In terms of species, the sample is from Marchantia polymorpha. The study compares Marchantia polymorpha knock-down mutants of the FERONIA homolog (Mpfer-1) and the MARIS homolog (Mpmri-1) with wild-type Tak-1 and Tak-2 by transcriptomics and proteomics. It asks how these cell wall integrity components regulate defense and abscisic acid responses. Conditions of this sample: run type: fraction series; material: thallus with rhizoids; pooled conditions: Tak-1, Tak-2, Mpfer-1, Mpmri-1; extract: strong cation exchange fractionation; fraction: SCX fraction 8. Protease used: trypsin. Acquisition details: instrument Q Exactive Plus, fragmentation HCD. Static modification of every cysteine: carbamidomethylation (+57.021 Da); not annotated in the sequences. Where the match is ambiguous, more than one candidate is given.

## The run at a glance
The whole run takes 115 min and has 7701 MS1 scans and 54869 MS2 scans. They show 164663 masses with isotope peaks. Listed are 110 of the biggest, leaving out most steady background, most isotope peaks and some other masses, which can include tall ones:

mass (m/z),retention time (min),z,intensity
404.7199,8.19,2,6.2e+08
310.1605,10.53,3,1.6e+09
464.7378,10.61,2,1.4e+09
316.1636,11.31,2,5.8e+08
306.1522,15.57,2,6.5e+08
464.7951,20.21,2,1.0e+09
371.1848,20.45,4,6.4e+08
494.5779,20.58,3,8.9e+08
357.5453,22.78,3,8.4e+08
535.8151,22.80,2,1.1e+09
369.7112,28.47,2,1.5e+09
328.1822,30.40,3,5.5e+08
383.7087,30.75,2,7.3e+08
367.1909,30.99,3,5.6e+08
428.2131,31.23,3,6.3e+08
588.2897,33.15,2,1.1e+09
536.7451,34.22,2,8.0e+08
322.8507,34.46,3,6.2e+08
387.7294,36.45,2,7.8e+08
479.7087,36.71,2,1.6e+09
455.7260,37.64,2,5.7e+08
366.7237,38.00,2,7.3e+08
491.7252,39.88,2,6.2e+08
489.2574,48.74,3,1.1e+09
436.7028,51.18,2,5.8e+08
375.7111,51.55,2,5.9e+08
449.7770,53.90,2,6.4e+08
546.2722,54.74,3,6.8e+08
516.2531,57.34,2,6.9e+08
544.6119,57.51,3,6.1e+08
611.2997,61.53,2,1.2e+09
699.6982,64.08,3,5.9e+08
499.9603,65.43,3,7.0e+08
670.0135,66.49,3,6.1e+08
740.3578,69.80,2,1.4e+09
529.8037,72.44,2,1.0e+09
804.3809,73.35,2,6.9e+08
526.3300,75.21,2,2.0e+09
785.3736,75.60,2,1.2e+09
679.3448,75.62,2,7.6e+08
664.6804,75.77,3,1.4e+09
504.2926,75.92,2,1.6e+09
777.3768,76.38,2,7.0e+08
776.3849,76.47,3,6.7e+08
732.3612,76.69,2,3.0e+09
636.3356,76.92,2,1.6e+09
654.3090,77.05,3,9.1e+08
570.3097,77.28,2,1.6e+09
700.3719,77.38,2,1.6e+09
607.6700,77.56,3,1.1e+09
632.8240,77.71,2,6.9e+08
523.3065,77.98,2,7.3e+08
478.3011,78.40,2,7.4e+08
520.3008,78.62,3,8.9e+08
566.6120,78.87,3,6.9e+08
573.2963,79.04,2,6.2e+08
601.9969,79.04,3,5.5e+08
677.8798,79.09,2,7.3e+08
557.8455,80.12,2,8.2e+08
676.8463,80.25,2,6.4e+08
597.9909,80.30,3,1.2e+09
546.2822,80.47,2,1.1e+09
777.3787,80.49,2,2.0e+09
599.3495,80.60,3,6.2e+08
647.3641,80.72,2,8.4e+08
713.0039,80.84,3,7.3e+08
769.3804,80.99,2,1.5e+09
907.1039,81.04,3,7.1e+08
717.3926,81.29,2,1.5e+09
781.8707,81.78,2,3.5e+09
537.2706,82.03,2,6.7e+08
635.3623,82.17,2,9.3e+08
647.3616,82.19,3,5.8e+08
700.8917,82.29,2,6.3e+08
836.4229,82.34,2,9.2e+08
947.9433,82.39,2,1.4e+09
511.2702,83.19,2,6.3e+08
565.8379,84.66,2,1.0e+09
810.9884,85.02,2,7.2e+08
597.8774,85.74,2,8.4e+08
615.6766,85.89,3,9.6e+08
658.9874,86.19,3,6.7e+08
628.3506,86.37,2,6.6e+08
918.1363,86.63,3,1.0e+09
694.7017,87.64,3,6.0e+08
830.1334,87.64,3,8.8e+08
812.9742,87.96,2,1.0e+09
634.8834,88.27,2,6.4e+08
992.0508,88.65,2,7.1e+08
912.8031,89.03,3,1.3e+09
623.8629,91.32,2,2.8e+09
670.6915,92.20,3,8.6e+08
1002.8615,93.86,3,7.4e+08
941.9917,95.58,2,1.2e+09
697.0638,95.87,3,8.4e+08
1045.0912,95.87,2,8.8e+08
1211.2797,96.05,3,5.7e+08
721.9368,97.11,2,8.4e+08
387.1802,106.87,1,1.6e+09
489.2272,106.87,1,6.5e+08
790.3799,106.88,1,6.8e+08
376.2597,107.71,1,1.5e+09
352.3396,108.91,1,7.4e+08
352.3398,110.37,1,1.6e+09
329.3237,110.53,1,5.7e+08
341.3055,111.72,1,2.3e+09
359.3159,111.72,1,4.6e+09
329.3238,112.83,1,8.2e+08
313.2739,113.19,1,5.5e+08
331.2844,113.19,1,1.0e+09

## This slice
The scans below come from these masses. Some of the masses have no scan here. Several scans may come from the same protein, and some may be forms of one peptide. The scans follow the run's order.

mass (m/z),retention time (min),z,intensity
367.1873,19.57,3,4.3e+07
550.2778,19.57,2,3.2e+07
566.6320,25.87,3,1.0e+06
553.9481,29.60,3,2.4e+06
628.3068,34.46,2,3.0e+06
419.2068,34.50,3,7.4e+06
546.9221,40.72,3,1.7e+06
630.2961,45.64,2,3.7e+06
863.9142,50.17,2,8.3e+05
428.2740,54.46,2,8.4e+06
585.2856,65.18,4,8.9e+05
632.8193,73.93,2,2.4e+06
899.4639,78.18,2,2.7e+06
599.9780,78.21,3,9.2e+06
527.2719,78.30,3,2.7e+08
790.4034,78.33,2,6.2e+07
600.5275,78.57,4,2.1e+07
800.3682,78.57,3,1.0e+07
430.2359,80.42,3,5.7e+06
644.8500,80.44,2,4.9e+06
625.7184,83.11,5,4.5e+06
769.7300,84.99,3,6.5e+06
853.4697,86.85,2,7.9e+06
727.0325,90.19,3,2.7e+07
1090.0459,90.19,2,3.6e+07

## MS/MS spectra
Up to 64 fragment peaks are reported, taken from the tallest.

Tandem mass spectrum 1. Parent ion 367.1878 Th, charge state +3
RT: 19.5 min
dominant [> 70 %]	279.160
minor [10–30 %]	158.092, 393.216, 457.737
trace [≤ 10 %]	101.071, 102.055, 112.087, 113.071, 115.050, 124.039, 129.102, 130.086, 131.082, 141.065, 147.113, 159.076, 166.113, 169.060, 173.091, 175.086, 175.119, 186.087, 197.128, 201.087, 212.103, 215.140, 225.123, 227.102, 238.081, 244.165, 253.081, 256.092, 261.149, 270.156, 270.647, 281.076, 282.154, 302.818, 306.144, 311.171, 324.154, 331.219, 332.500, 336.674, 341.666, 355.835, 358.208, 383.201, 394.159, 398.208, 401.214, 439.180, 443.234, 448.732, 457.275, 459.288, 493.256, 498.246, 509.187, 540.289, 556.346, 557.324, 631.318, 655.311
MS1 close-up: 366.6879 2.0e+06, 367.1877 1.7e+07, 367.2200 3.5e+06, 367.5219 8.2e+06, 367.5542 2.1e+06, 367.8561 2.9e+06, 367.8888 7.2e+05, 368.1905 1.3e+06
Likeliest peptide: NAELDPERR
Probability correct: 99%
What each peak is: E immonium 102.055; R-NH3 immonium 112.087; a2 158.092; y2^2 166.113; b2-NH3 169.060; internal AE-CO 173.091; y1 175.119; b2 186.087; internal AE 201.087; internal PE 227.102; y4-H2O^2 270.156; y4-NH3^2 270.647; y4^2 279.160; y2 331.219; y5^2 336.674; internal PER 383.201; y6^2 393.216; y3-NH3 443.234; y7-H2O^2 448.732; y7^2 457.737; y8^2 493.256; y4-NH3 540.289; y5-NH3 655.311

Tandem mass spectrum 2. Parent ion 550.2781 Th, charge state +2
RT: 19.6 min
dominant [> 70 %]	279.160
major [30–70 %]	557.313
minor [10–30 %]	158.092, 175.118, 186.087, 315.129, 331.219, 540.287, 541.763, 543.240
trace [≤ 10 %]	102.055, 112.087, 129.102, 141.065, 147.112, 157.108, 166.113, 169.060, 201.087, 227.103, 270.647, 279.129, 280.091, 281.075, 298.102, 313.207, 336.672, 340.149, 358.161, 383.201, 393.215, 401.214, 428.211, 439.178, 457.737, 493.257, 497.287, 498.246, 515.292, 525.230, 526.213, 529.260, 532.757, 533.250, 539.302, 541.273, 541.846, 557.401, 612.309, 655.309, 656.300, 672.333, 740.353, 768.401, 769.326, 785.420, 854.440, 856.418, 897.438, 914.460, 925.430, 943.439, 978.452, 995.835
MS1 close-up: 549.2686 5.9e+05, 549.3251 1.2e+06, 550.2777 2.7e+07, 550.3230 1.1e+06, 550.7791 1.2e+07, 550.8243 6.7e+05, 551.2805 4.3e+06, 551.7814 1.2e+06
The same neutral mass as scan 1, in a different charge state and at about the same time. Shared peaks include that scan's b2, y1, y2, y4^2, y5^2, y6^2, y7^2 and y8^2.
Likeliest peptide: NAELDPERR
Probability correct: 99%
What each peak is: E immonium 102.055; R-NH3 immonium 112.087; y1-H2O 157.108; a2 158.092; b2-NH3 169.060; y1 175.118; b2 186.087; internal AE 201.087; internal PE 227.103; y4-NH3^2 270.647; y4^2 279.160; b3-NH3 298.102; y2-H2O 313.207; b3 315.129; y2 331.219; y5^2 336.672; internal ELD-H2O 340.149; internal ELD 358.161; internal PER 383.201; y6^2 393.215; b4 428.211; y7^2 457.737; y8^2 493.257; b5-H2O 525.230; b5-NH3 526.213; y4-H2O 539.302; y4-NH3 540.287; p-H2O^2 541.273; p-NH3^2 541.763; b5 543.240; y4 557.313; y5-NH3 655.309; y5 672.333; y6-NH3 768.401; b7 769.326; y6 785.420; y7-NH3 897.438; y7 914.460; b8 925.430

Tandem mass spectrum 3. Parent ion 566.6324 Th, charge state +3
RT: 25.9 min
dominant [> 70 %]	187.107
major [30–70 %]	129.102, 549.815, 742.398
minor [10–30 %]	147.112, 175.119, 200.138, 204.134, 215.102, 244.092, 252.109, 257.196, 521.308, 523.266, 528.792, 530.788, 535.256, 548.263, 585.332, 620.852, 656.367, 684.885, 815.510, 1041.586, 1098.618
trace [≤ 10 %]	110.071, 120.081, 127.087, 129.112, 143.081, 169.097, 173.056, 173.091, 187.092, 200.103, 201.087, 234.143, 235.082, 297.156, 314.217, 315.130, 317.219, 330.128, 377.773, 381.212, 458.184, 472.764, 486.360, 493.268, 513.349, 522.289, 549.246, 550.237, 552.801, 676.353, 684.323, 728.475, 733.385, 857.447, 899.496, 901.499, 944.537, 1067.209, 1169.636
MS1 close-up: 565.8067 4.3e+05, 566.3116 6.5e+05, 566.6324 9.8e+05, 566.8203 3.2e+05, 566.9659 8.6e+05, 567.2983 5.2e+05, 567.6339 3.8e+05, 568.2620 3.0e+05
Likeliest peptide: DVDGAAAGPESSKPIKR
Probability correct: 99%
What each peak is: R immonium 129.112; internal AA 143.081; internal DG 173.056; y1 175.119; a2 187.107; internal GAA 200.103; y3-NH3^2 200.138; b2 215.102; internal DGA 244.092; internal AAGP 297.156; internal DGAA 315.130; b3 330.128; b5 458.184; y4 513.349; y9^2 521.308; y10^2 549.815; y11^2 585.332; y12^2 620.852; y13^2 656.367; y14^2 684.885; y6 728.475; y15-H2O^2 733.385; y15^2 742.398; y7 815.510; y8 944.537; y9 1041.586; y10 1098.618

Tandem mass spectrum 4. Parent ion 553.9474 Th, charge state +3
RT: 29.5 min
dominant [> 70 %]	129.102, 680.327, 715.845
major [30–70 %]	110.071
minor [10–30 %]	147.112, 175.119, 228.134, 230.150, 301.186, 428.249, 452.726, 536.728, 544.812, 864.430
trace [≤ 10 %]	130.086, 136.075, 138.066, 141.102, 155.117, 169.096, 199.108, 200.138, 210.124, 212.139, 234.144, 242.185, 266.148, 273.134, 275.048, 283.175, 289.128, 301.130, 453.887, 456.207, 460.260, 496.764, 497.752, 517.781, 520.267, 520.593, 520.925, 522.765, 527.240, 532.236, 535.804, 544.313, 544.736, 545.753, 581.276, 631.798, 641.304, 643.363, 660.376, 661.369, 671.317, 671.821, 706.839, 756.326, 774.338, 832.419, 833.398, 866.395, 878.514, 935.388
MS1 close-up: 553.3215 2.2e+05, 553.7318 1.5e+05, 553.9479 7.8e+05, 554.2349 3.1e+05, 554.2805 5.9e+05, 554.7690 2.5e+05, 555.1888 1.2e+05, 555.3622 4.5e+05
Likeliest peptide: TKAPTAADISEDRER
Probability correct: 99%
What each peak is: internal AP-CO 141.102; internal AP 169.096; y1 175.119; internal PT 199.108; internal KA 200.138; b2-H2O 212.139; b2 230.150; b3-H2O 283.175; b3 301.186; y7^2 452.726; y12^3 453.887; internal PTAAD 456.207; y3 460.260; y14^3 520.267; y9^2 545.753; y10^2 581.276; y11^2 631.798; y12-H2O^2 671.317; y12-H2O^2 13C 671.821; y12^2 680.327; y13-H2O^2 706.839; y13^2 715.845; y6-NH3 774.338

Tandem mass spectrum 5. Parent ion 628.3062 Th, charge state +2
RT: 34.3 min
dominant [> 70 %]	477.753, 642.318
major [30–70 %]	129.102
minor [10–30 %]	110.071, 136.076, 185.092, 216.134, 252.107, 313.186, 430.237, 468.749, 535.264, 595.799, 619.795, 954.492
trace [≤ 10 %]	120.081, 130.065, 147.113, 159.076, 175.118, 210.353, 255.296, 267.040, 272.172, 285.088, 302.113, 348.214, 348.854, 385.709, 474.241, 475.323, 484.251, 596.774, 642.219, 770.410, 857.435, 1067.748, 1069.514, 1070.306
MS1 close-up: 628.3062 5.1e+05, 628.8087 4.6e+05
Likeliest peptide: WDPSKPDGTPR
Probability correct: 99%
What each peak is: internal GT 159.076; y1 175.118; internal PS 185.092; internal SK 216.134; y2 272.172; b2 302.113; internal PSK 313.186; y7^2 385.709; y4 430.237; y9-H2O^2 468.749; y9^2 477.753; y10^2 535.264; p-NH3^2 619.795; y6 642.318; y7 770.410; y8 857.435; y9 954.492; y10 1069.514

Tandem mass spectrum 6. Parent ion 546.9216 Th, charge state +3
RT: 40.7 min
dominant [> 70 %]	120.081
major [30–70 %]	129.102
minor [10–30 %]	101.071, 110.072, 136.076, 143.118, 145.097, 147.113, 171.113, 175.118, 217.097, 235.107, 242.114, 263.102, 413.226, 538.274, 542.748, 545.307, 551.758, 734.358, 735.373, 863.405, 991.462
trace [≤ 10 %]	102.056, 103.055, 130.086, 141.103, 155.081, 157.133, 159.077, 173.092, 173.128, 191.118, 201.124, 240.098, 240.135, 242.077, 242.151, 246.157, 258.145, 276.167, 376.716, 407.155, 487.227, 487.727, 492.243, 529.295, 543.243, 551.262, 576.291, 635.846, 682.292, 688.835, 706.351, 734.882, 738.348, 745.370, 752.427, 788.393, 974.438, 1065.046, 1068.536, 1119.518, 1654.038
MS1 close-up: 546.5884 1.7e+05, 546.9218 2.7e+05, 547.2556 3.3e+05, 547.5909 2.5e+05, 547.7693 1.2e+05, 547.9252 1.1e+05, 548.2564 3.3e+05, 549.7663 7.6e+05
Likeliest peptide: FDSGLQQEGTYHTR
Probability correct: 99%
What each peak is: Q immonium 101.071; E immonium 102.056; H immonium 110.072; F immonium 120.081; Y immonium 136.076; internal GL-CO 143.118; internal GT 159.077; internal GL 171.113; y1 175.118; a2 235.107; internal SGL-H2O 240.135; internal LQ 242.151; internal SGL 258.145; b2 263.102; y2 276.167; b4 407.155; y3 413.226; y8-H2O^2 487.227; y8-NH3^2 487.727; y9-H2O^2 551.262; y9-NH3^2 551.758; y4 576.291; b12^2 682.292; y12^2 688.835; y6 734.358; y7 863.405; y8-NH3 974.438; y8 991.462; y9 1119.518

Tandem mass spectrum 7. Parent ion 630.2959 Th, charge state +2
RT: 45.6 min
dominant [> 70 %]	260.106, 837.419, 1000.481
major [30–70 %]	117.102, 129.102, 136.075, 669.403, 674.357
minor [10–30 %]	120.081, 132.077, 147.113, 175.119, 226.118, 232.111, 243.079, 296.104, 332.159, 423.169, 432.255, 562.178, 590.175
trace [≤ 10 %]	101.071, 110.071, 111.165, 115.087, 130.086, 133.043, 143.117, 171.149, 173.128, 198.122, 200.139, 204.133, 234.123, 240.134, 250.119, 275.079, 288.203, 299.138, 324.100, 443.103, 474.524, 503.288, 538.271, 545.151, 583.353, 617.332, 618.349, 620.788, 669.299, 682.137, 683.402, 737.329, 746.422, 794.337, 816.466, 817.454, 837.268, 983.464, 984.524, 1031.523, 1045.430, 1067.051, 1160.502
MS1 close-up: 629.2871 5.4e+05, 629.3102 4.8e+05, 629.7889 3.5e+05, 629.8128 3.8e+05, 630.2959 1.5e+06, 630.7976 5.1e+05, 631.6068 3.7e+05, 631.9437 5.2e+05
Likeliest peptide: VCYYGNAGSIR
Probability correct: 99%
What each peak is: C(cam) immonium 133.043; Y immonium 136.075; y1 175.119; a2 232.111; b2 260.106; y2 288.203; internal CY-CO 296.104; internal CY 324.100; b3 423.169; y4 432.255; y5 503.288; y6 617.332; y7 674.357; y8 837.419; y9-NH3 983.464; y9 1000.481; y10 1160.502

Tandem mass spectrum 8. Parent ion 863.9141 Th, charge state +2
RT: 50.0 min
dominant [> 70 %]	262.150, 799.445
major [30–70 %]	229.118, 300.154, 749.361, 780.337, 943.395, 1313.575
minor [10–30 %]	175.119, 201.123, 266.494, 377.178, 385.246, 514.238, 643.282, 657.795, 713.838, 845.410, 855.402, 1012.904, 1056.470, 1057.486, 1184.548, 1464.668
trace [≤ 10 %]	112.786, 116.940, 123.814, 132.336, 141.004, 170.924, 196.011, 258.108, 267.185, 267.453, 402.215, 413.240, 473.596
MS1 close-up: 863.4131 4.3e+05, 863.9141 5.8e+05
Likeliest peptide: unidentified

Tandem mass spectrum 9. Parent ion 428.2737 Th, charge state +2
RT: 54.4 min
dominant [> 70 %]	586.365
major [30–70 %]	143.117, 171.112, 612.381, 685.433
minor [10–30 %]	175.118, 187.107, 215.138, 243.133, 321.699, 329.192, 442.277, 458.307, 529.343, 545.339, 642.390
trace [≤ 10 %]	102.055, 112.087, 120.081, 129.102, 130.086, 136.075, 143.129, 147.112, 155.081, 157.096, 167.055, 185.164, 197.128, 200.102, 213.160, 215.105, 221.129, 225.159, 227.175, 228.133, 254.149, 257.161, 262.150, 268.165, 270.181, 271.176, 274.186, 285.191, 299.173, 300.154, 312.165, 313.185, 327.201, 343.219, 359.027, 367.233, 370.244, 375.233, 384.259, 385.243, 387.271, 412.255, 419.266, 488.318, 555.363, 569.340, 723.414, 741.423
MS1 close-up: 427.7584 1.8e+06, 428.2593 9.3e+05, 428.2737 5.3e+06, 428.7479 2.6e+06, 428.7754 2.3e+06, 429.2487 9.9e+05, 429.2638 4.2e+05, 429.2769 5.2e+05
Likeliest peptide: GLVGAAIVR
Probability correct: 99%
What each peak is: R-NH3 immonium 112.087; internal VG-CO 129.102; a2 143.117; internal VG 157.096; b2 171.112; y1 175.118; internal LV-CO 185.164; internal GAA 200.102; internal LV 213.160; internal VGA 228.133; y2-NH3 257.161; b3 270.181; y2 274.186; internal VGAA 299.173; internal GAAI 313.185; b4 327.201; y7^2 343.219; y3-NH3 370.244; y3 387.271; p-H2O^2 419.266; y4 458.307; y5 529.343; y6-NH3 569.340; y6 586.365; y7 685.433

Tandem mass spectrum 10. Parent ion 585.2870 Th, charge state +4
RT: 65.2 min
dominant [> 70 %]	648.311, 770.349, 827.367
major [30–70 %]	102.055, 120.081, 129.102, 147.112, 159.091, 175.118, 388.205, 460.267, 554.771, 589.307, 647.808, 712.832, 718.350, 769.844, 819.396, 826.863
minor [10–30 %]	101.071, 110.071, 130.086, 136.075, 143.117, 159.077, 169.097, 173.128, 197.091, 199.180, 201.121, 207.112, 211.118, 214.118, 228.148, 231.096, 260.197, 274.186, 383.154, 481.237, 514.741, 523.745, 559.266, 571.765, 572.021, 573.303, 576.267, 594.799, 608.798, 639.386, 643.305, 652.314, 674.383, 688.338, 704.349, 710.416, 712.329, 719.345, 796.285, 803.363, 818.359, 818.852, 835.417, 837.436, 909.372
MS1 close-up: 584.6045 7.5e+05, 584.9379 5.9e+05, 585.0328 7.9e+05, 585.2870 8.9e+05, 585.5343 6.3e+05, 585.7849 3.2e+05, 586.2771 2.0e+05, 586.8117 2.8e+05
Likeliest peptide: ARPTFDDKDAVSSQTEEWVR as its M+1 isotope
Probability correct: 90%
What each peak is: Q immonium 101.071; E immonium 102.055; F immonium 120.081; W immonium 159.091; y1 175.118; b2-NH3 211.118; y2 274.186; y3 460.267; b9-H2O^2 514.741; b9^2 523.745; b10^2 559.266; y4 589.307; b11^2 608.798; b12-H2O^2 643.305; b12^2 652.314; b6 688.338; y5 718.350; b7 803.363; y6 819.396

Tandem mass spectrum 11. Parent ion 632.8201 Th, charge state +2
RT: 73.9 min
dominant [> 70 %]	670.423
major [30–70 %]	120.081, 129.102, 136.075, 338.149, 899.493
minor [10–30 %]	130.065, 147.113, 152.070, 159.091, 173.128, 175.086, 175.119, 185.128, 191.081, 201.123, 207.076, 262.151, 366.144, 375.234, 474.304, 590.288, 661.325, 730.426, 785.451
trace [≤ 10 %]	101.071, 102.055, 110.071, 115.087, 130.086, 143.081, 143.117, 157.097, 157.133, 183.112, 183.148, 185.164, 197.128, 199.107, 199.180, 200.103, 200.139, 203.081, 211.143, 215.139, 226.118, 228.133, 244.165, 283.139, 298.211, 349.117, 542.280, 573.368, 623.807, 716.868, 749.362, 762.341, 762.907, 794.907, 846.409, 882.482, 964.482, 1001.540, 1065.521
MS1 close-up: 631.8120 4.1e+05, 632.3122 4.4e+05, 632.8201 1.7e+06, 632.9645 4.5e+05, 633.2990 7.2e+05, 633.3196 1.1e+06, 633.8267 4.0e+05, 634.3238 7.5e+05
Likeliest peptide: none found

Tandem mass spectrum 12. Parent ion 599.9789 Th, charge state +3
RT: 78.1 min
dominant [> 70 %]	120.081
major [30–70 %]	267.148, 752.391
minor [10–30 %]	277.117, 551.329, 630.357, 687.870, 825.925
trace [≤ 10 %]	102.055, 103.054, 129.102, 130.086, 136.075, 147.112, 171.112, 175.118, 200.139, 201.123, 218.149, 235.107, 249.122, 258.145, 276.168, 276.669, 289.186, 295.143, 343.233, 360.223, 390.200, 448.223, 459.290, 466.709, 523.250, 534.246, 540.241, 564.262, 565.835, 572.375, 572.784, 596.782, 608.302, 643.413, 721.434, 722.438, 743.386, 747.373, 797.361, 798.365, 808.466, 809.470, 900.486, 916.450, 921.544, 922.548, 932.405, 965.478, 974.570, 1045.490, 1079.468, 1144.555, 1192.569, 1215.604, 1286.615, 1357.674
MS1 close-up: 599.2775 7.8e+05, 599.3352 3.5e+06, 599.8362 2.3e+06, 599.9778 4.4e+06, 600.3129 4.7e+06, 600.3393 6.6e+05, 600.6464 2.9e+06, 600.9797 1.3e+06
Likeliest peptide: FFEDERPAYAIVAAAK
Probability correct: 99%
What each peak is: E immonium 102.055; F immonium 120.081; y1-H2O 129.102; y1-NH3 130.086; Y immonium 136.075; y1 147.112; internal VA 171.112; y2-H2O 200.139; y2-NH3 201.123; y2 218.149; internal AY 235.107; internal FE-CO 249.122; a2 267.148; internal FE 277.117; y3 289.186; b2 295.143; y4 360.223; y5 459.290; y11^2 565.835; y6 572.375; y12^2 630.357; y7 643.413; y13^2 687.870; y14-H2O^2 743.386; y14^2 752.391; y15^2 825.925; y10 974.570

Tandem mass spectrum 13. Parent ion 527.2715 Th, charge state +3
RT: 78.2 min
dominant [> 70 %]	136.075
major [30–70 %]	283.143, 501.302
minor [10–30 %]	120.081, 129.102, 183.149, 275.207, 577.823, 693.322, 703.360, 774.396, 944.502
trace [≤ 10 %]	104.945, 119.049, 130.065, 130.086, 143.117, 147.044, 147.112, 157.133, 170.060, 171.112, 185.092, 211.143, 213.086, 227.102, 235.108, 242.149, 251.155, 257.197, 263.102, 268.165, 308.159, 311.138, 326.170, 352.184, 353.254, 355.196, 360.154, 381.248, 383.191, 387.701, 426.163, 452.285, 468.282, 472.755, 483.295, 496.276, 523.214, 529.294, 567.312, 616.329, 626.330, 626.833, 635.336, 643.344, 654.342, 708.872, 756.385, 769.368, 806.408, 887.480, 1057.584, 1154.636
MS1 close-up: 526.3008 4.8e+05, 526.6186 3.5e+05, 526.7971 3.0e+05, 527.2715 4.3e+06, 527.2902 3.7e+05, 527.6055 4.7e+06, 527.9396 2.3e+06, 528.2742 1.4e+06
Likeliest peptide: YFDPLGLASDPEKK
Probability correct: 99%
What each peak is: F immonium 120.081; y1-H2O 129.102; y1-NH3 130.086; Y immonium 136.075; internal LG-CO 143.117; y1 147.112; internal LG 171.112; internal PL-CO 183.149; internal DP-CO 185.092; internal PL 211.143; internal DP 213.086; internal PE 227.102; internal FD-CO 235.108; y4-H2O^2 242.149; y4^2 251.155; y2-H2O 257.197; internal FD 263.102; internal PLG 268.165; y2 275.207; a2 283.143; b2 311.138; internal DPL 326.170; y6^2 352.184; internal PEK 355.196; internal FDP 360.154; internal PLGL 381.248; internal DPLG 383.191; y7^2 387.701; b3 426.163; internal PLGLA 452.285; y9^2 472.755; y4-H2O 483.295; y4 501.302; b4 523.214; y10^2 529.294; y11^2 577.823; y5 616.329; y12-H2O^2 626.330; y12-H2O^2 13C 626.833; y12^2 635.336; b6 693.322; y6 703.360; y13^2 708.872; y7-H2O 756.385; y7 774.396; b7 806.408; y8 887.480; y9 944.502; y10 1057.584; y11 1154.636

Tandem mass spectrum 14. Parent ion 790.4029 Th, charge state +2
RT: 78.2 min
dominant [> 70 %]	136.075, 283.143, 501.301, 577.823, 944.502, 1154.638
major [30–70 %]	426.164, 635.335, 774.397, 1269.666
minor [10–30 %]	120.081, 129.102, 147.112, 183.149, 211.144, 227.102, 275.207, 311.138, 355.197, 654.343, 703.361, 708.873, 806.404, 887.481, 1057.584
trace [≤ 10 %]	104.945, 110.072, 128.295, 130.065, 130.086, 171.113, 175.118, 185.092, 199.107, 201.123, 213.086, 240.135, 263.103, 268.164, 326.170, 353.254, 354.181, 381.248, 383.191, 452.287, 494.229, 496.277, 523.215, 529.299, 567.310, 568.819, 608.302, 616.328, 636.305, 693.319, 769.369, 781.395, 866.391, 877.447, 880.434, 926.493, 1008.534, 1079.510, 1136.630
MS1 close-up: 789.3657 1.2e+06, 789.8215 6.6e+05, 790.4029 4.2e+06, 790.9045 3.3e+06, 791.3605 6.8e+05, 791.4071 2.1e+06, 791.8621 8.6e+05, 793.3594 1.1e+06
The same neutral mass as scan 13, in a different charge state and at about the same time. Recurring here: that scan's y8, y9, y10, y10^2, y11, y11^2, y12^2 and y13^2.
Likeliest peptide: YFDPLGLASDPEKK
Probability correct: 99%
What each peak is: F immonium 120.081; y1-H2O 129.102; y1-NH3 130.086; Y immonium 136.075; y1 147.112; internal LG 171.113; internal PL-CO 183.149; internal DP-CO 185.092; internal PE-CO 199.107; internal PL 211.144; internal DP 213.086; internal PE 227.102; internal FD 263.103; internal PLG 268.164; y2 275.207; a2 283.143; b2 311.138; internal DPL 326.170; internal PEK 355.197; internal PLGL 381.248; internal DPLG 383.191; b3 426.164; internal PLGLA 452.287; y4 501.301; b4 523.215; y10^2 529.299; y11-H2O^2 568.819; y11^2 577.823; a5 608.302; y5 616.328; y12^2 635.335; b5 636.305; b6 693.319; y6 703.361; y13^2 708.873; y7 774.397; p-H2O^2 781.395; b7 806.404; b8 877.447; y8 887.481; y9-H2O 926.493; y9 944.502; y10 1057.584; b10 1079.510; y11-H2O 1136.630; y11 1154.638; y12 1269.666

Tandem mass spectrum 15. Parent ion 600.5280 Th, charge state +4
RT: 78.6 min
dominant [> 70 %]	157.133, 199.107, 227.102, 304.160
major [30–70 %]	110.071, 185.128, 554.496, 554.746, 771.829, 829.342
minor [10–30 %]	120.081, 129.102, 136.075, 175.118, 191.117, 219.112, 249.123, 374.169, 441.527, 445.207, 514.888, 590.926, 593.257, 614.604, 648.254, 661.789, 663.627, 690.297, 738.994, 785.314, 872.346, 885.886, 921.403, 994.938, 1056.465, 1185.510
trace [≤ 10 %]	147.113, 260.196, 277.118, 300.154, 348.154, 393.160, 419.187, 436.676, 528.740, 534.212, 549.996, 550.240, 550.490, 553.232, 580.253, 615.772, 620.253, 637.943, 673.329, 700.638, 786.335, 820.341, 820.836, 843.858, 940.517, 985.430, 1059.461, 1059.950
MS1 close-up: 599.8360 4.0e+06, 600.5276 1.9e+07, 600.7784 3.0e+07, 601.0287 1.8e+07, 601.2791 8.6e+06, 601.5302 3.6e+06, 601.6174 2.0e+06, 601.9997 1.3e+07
Likeliest peptide: ALPEFAIDYGHEALSHNDDER
Probability correct: 99%
What each peak is: H immonium 110.071; F immonium 120.081; Y immonium 136.075; a2 157.133; y1 175.118; b2 185.128; internal FA-CO 191.117; internal PE-CO 199.107; internal FA 219.112; internal PE 227.102; internal EF-CO 249.123; internal EF 277.118; internal AID 300.154; y2 304.160; internal EFA 348.154; internal PEF 374.169; y6^2 393.160; y3 419.187; y7^2 436.676; y11^3 441.527; internal PEFA 445.207; y13^3 514.888; y9^2 528.740; y4 534.212; y14^3 553.232; y19^4 554.496; y19^4 13C 554.746; y15^3 590.926; y10^2 593.257; y16^3 614.604; y5 648.254; y11^2 661.789; y17^3 663.627; y12^2 690.297; y19^3 738.994; y13^2 771.829; y6 785.314; y14-H2O^2 820.341; y14-NH3^2 820.836; y14^2 829.342; y7 872.346; y15^2 885.886; y16^2 921.403; y8 985.430; y17^2 994.938; y9 1056.465; y18^2 1059.461; y10 1185.510

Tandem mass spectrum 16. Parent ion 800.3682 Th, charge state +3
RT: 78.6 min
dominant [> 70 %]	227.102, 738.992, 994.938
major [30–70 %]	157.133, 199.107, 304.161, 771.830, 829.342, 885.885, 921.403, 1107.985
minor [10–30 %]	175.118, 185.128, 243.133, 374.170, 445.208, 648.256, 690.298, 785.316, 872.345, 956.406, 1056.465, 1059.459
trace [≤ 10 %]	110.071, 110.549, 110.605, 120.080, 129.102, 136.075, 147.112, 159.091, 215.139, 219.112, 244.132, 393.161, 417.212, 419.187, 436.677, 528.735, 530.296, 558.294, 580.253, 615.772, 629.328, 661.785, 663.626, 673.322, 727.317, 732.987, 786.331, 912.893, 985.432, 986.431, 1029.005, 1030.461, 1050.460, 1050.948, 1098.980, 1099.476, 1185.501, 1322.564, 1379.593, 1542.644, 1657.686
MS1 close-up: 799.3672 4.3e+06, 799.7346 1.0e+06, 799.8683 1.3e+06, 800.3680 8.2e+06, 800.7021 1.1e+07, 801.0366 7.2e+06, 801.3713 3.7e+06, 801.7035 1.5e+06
Same neutral mass as scan 15, in a different charge state and at about the same time. The peaks in common include scan 15's y12^2, y13^2, y14^2, y15^2, y16^2, y17^2, y18^2 and y19^3.
Likeliest peptide: ALPEFAIDYGHEALSHNDDER
Probability correct: 99%
What each peak is: H immonium 110.071; F immonium 120.080; Y immonium 136.075; a2 157.133; y1 175.118; b2 185.128; internal PE-CO 199.107; internal FA 219.112; internal PE 227.102; y2 304.161; internal PEF 374.170; y6^2 393.161; y3 419.187; y7^2 436.677; internal PEFA 445.208; y9^2 528.735; a5 530.296; b5 558.294; b6 629.328; y5 648.256; y11^2 661.785; y12^2 690.298; y19^3 738.992; y13^2 771.830; y6 785.316; y14^2 829.342; y7 872.345; y15^2 885.885; y16-NH3^2 912.893; y16^2 921.403; y8 985.432; y17-NH3^2 986.431; y17^2 994.938; y18-H2O^2 1050.460; y18-NH3^2 1050.948; y9 1056.465; y18^2 1059.459; y19-H2O^2 1098.980; y19-NH3^2 1099.476; y19^2 1107.985; y10 1185.501; y11 1322.564; y12 1379.593; y13 1542.644; y14 1657.686

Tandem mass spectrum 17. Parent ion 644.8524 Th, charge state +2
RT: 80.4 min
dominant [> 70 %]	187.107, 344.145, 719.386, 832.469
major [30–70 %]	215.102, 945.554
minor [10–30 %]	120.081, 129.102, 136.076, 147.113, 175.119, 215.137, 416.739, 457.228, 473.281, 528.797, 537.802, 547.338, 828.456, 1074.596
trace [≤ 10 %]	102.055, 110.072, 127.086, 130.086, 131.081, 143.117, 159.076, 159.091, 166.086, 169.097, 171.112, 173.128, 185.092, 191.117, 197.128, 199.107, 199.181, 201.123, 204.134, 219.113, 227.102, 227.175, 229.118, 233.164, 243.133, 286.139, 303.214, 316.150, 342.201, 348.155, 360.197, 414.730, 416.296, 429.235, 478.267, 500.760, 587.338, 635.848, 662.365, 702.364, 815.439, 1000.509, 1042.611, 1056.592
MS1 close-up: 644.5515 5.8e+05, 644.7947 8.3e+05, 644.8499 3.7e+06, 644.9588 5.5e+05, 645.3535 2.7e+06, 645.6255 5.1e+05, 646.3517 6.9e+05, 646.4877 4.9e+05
Likeliest peptide: VDELTVDLEKK
Probability correct: 45%
What each peak is: E immonium 102.055; y1-H2O 129.102; y1-NH3 130.086; y1 147.113; internal TV-CO 173.128; a2 187.107; internal LT-H2O 197.128; internal TV 201.123; b2 215.102; internal LT 215.137; internal DL 229.118; internal EL 243.133; a3 316.150; b3 344.145; y7^2 416.739; b4 457.228; y8^2 473.281; y9-H2O^2 528.797; y9^2 537.802; p-H2O^2 635.848; y7-NH3 815.439; y7 832.469; y8 945.554; y9-H2O 1056.592; y9 1074.596

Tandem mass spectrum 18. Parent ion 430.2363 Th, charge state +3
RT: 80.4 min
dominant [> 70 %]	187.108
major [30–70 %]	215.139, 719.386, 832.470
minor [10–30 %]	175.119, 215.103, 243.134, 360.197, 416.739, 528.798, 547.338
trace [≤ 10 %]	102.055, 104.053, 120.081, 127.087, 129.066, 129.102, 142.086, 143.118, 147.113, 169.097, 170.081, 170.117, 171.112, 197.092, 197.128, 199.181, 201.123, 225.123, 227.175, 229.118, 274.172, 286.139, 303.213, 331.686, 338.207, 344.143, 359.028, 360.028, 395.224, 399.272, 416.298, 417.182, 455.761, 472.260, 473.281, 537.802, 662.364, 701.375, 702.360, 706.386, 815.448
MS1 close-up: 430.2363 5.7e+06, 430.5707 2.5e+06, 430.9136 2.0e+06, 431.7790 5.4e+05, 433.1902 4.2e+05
Likeliest peptide: unassigned

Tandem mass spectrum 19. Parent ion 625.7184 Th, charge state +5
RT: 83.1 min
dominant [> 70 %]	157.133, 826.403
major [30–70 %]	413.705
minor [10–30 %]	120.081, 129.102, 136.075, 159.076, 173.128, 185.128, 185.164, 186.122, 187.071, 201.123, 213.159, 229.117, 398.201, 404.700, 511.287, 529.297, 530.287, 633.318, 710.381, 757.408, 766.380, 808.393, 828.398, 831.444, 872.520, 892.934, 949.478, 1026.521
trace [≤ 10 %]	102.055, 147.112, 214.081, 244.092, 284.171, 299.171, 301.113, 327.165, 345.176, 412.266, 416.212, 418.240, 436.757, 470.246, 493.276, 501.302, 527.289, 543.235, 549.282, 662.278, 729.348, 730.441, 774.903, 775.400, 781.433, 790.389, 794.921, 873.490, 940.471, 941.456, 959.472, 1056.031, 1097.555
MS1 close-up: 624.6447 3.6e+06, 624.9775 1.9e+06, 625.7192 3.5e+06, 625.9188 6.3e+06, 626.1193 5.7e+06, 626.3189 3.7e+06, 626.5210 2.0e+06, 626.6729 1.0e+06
Likeliest peptide: AIGSSILDAGENVLSEDKEVASLPSDDKHK
Probability correct: 99%
What each peak is: E immonium 102.055; y1-H2O 129.102; y1 147.112; a2 157.133; internal AS 159.076; internal SI-CO 173.128; b2 185.128; internal VL-CO 185.164; internal DA 187.071; internal SI 201.123; internal VL 213.159; internal LD 229.117; internal EN 244.092; y2 284.171; internal GEN 301.113; internal IGSS 345.176; b5-H2O 398.201; y7-H2O^2 404.700; y3 412.266; y7^2 413.705; b5 416.212; y8^2 470.246; a6 501.302; b6-H2O 511.287; y4 527.289; b6 529.297; internal PSDDK 543.235; y10^2 549.282; y17^3 633.318; y6 729.348; b8 757.408; y21^3 766.380; y7-H2O 808.393; y7 826.403; y23^3 828.398; y16^2 892.934; y17-H2O^2 940.471; y17^2 949.478; y9 1026.521; y19^2 1056.031; y10 1097.555

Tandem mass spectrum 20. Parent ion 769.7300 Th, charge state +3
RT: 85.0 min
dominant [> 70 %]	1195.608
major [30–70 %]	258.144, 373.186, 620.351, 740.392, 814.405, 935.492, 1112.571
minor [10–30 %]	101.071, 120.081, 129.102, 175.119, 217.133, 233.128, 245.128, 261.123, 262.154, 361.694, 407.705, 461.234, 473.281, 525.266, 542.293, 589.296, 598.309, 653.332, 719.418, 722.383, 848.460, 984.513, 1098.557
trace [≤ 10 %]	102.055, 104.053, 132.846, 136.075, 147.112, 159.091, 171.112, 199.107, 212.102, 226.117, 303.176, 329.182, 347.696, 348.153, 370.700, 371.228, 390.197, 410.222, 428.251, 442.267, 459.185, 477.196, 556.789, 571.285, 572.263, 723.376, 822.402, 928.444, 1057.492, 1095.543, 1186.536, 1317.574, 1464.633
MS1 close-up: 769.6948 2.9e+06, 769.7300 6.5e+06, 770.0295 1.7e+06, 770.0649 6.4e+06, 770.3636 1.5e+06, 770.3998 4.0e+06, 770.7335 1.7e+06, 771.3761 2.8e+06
Likeliest peptide: KADLNPTPFQPYSEVFGLQR
Probability correct: 99%
What each peak is: Q immonium 101.071; E immonium 102.055; F immonium 120.081; Y immonium 136.075; internal GL 171.112; y1 175.119; internal PT 199.107; internal NP 212.102; internal PF-CO 217.133; internal QP 226.117; internal PY-CO 233.128; internal PF 245.128; internal PY 261.123; y2 303.176; internal PYS 348.153; b7-H2O^2 361.694; b7^2 370.700; internal PFQ 373.186; b8-H2O^2 410.222; b4 428.251; y4 473.281; internal PYSE 477.196; b5-NH3 525.266; b5 542.293; b10^2 556.789; internal PTPFQ 571.285; y10^2 598.309; y5 620.351; y11-H2O^2 653.332; y6 719.418; b7-H2O 722.383; b7 740.392; y7 848.460; y8 935.492; b9 984.513; b10-NH3 1095.543; y9 1098.557; b10 1112.571; y10 1195.608

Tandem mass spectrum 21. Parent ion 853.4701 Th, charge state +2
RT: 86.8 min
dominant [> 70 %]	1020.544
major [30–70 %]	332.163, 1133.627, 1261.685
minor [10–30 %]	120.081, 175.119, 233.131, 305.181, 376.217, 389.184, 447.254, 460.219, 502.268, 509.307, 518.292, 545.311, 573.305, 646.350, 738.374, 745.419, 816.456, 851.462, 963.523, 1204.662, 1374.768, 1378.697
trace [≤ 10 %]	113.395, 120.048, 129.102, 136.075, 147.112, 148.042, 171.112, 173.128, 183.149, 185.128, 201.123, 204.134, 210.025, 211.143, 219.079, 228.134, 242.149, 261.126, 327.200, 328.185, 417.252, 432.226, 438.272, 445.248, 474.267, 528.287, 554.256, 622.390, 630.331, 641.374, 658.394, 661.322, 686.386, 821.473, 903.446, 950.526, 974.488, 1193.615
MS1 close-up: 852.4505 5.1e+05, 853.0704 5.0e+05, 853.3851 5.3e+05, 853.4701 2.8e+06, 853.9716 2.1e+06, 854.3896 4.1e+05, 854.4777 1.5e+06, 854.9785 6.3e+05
Likeliest peptide: LAM[Oxidation]IGALGFAVQAAATGK
Probability correct: 99%
What each peak is: F immonium 120.081; y1-H2O 129.102; y1 147.112; internal IG 171.112; b2 185.128; y2 204.134; internal AM[Oxidation] 219.079; internal VQ 228.134; internal M[Oxidation]I-CO 233.131; internal IGA 242.149; internal M[Oxidation]I 261.126; y3 305.181; b3 332.163; y4 376.217; internal AM[Oxidation]IG 389.184; a4 417.252; b5-CH4SO 438.272; b4 445.248; y5 447.254; b5 502.268; b6-CH4SO 509.307; y6 518.292; a6 545.311; b6 573.305; b7-CH4SO 622.390; y7 646.350; a7 658.394; b7 686.386; y8 745.419; y9 816.456; p-CH4SO^2 821.473; y10 963.523; y11 1020.544; y12 1133.627; y13 1204.662; y14 1261.685; y15 1374.768

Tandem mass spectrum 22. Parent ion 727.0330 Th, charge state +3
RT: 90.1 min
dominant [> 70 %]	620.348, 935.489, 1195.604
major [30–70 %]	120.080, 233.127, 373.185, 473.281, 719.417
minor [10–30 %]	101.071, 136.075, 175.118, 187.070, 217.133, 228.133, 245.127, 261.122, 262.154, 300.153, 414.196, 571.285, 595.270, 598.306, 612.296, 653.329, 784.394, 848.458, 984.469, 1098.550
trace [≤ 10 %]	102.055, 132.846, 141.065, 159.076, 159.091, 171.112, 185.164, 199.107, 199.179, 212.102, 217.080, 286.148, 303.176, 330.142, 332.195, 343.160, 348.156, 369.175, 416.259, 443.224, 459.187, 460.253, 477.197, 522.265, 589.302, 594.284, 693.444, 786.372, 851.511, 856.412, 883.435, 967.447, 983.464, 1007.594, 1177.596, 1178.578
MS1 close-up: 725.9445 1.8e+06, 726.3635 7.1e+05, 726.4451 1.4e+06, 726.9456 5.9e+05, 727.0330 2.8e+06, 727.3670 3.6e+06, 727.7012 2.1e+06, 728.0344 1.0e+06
Compared with scan 20, this peptide measures about 128.09 Da lighter. Recurring here: scan 20's y4, y5, y6, y7, y8, y9, y10 and y10^2. Moved by the same mass: that scan's b4 to 300.153 (b3 here), b5 to 414.196 (b4 here), b7 to 612.296 (b6 here), b9 to 856.412 (b8 here), b10 to 984.469 (b9 here).
Likeliest peptide: ADLNPTPFQPYSEVFGLQR
Probability correct: 99%
What each peak is: Q immonium 101.071; E immonium 102.055; F immonium 120.080; Y immonium 136.075; a2 159.076; internal GL 171.112; y1 175.118; b2 187.070; internal PT 199.107; internal NP 212.102; internal SE 217.080; internal PF-CO 217.133; internal LN 228.133; internal PY-CO 233.127; internal PF 245.127; internal PY 261.122; y2-NH3 286.148; b3 300.153; y2 303.176; internal PYS-H2O 330.142; internal DLN 343.160; internal PYS 348.156; internal PFQ 373.185; b4 414.196; y3 416.259; internal PTPF 443.224; y4 473.281; internal PYSE 477.197; internal PTPFQ 571.285; y10-H2O^2 589.302; b6-H2O 594.284; b6-NH3 595.270; y10^2 598.306; b6 612.296; y5 620.348; y11-H2O^2 653.329; y6 719.417; y13^2 784.394; y7 848.458; b8 856.412; y8 935.489; b9-NH3 967.447; b9 984.469; y9 1098.550; y10-H2O 1177.596; y10-NH3 1178.578; y10 1195.604

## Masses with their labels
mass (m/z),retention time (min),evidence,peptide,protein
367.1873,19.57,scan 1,NAELDPERR,"Chlorophyll a-b binding protein, chloroplastic (A0A176VRB8)"
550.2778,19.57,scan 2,NAELDPERR,"Chlorophyll a-b binding protein, chloroplastic (A0A176VRB8)"
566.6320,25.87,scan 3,DVDGAAAGPESSKPIKR,UPF3 domain-containing protein (A0A176VTS4)
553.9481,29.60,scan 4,TKAPTAADISEDRER,Uncharacterized protein (A0A176VES5)
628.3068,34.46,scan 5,WDPSKPDGTPR,GDP-L-fucose synthase (A0A2R6WRC1)
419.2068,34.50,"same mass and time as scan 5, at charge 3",WDPSKPDGTPR,GDP-L-fucose synthase (A0A2R6WRC1)
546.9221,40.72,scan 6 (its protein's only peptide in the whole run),FDSGLQQEGTYHTR,Uncharacterized protein (A0A176WJ75) (rests on one peptide)
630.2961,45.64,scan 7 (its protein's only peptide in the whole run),VCYYGNAGSIR,Uncharacterized protein (A0AAF6BWC6) (rests on one peptide)
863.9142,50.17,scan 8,unknown,-
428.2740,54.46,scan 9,GLVGAAIVR,GDP-L-fucose synthase (A0A2R6WRC1)
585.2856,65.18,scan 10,ARPTFDDKDAVSSQTEEWVR as its M+1 isotope,Uncharacterized protein (A0A176VES5)
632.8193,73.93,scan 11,unknown,-
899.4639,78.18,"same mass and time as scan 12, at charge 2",FFEDERPAYAIVAAAK,GDP-L-fucose synthase (A0A2R6WRC1)
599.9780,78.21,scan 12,FFEDERPAYAIVAAAK,GDP-L-fucose synthase (A0A2R6WRC1)
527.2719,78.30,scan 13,YFDPLGLASDPEKK,"Chlorophyll a-b binding protein, chloroplastic (A0A176VRB8)"
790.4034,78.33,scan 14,YFDPLGLASDPEKK,"Chlorophyll a-b binding protein, chloroplastic (A0A176VRB8)"
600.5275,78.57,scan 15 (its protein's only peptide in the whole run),ALPEFAIDYGHEALSHNDDER,GH16 domain-containing protein (A0AAF6C069) (rests on one peptide)
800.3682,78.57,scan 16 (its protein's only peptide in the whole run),ALPEFAIDYGHEALSHNDDER,GH16 domain-containing protein (A0AAF6C069) (rests on one peptide)
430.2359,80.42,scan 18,unknown,-
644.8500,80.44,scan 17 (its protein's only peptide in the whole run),VDELTVDLEKK (only a guess),"Uncharacterized protein (A0A176VMB5), if the peptide is right (rests on one peptide)"
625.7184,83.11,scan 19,AIGSSILDAGENVLSEDKEVASLPSDDKHK,Uncharacterized protein (A0A176VES5)
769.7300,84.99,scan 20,KADLNPTPFQPYSEVFGLQR,"Chlorophyll a-b binding protein, chloroplastic (A0A176VRB8)"
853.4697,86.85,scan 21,LAM[Oxidation]IGALGFAVQAAATGK,"Chlorophyll a-b binding protein, chloroplastic (A0A176VRB8)"
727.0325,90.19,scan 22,ADLNPTPFQPYSEVFGLQR,"Chlorophyll a-b binding protein, chloroplastic (A0A176VRB8)"
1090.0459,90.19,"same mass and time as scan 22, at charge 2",ADLNPTPFQPYSEVFGLQR,"Chlorophyll a-b binding protein, chloroplastic (A0A176VRB8)"

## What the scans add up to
- Scans 1, 2, 13, 14, 20, 21 and 22: 5 peptides of Chlorophyll a-b binding protein, chloroplastic (AXG93_2284s1010, A0A176VRB8). These scans cover residues 134-153, 225-233, 240-253 and 266-283 of its 307 residues.
- Scans 4, 10 and 19: 3 peptides of Uncharacterized protein (AXG93_4129s1180, A0A176VES5). These scans cover residues 62-81, 290-304 and 425-454 of its 588 residues.
- Scans 5, 9 and 12: 3 peptides of GDP-L-fucose synthase (MARPO_0064s0048, A0A2R6WRC1). These scans cover residues 14-22, 51-66 and 264-274 of its 315 residues.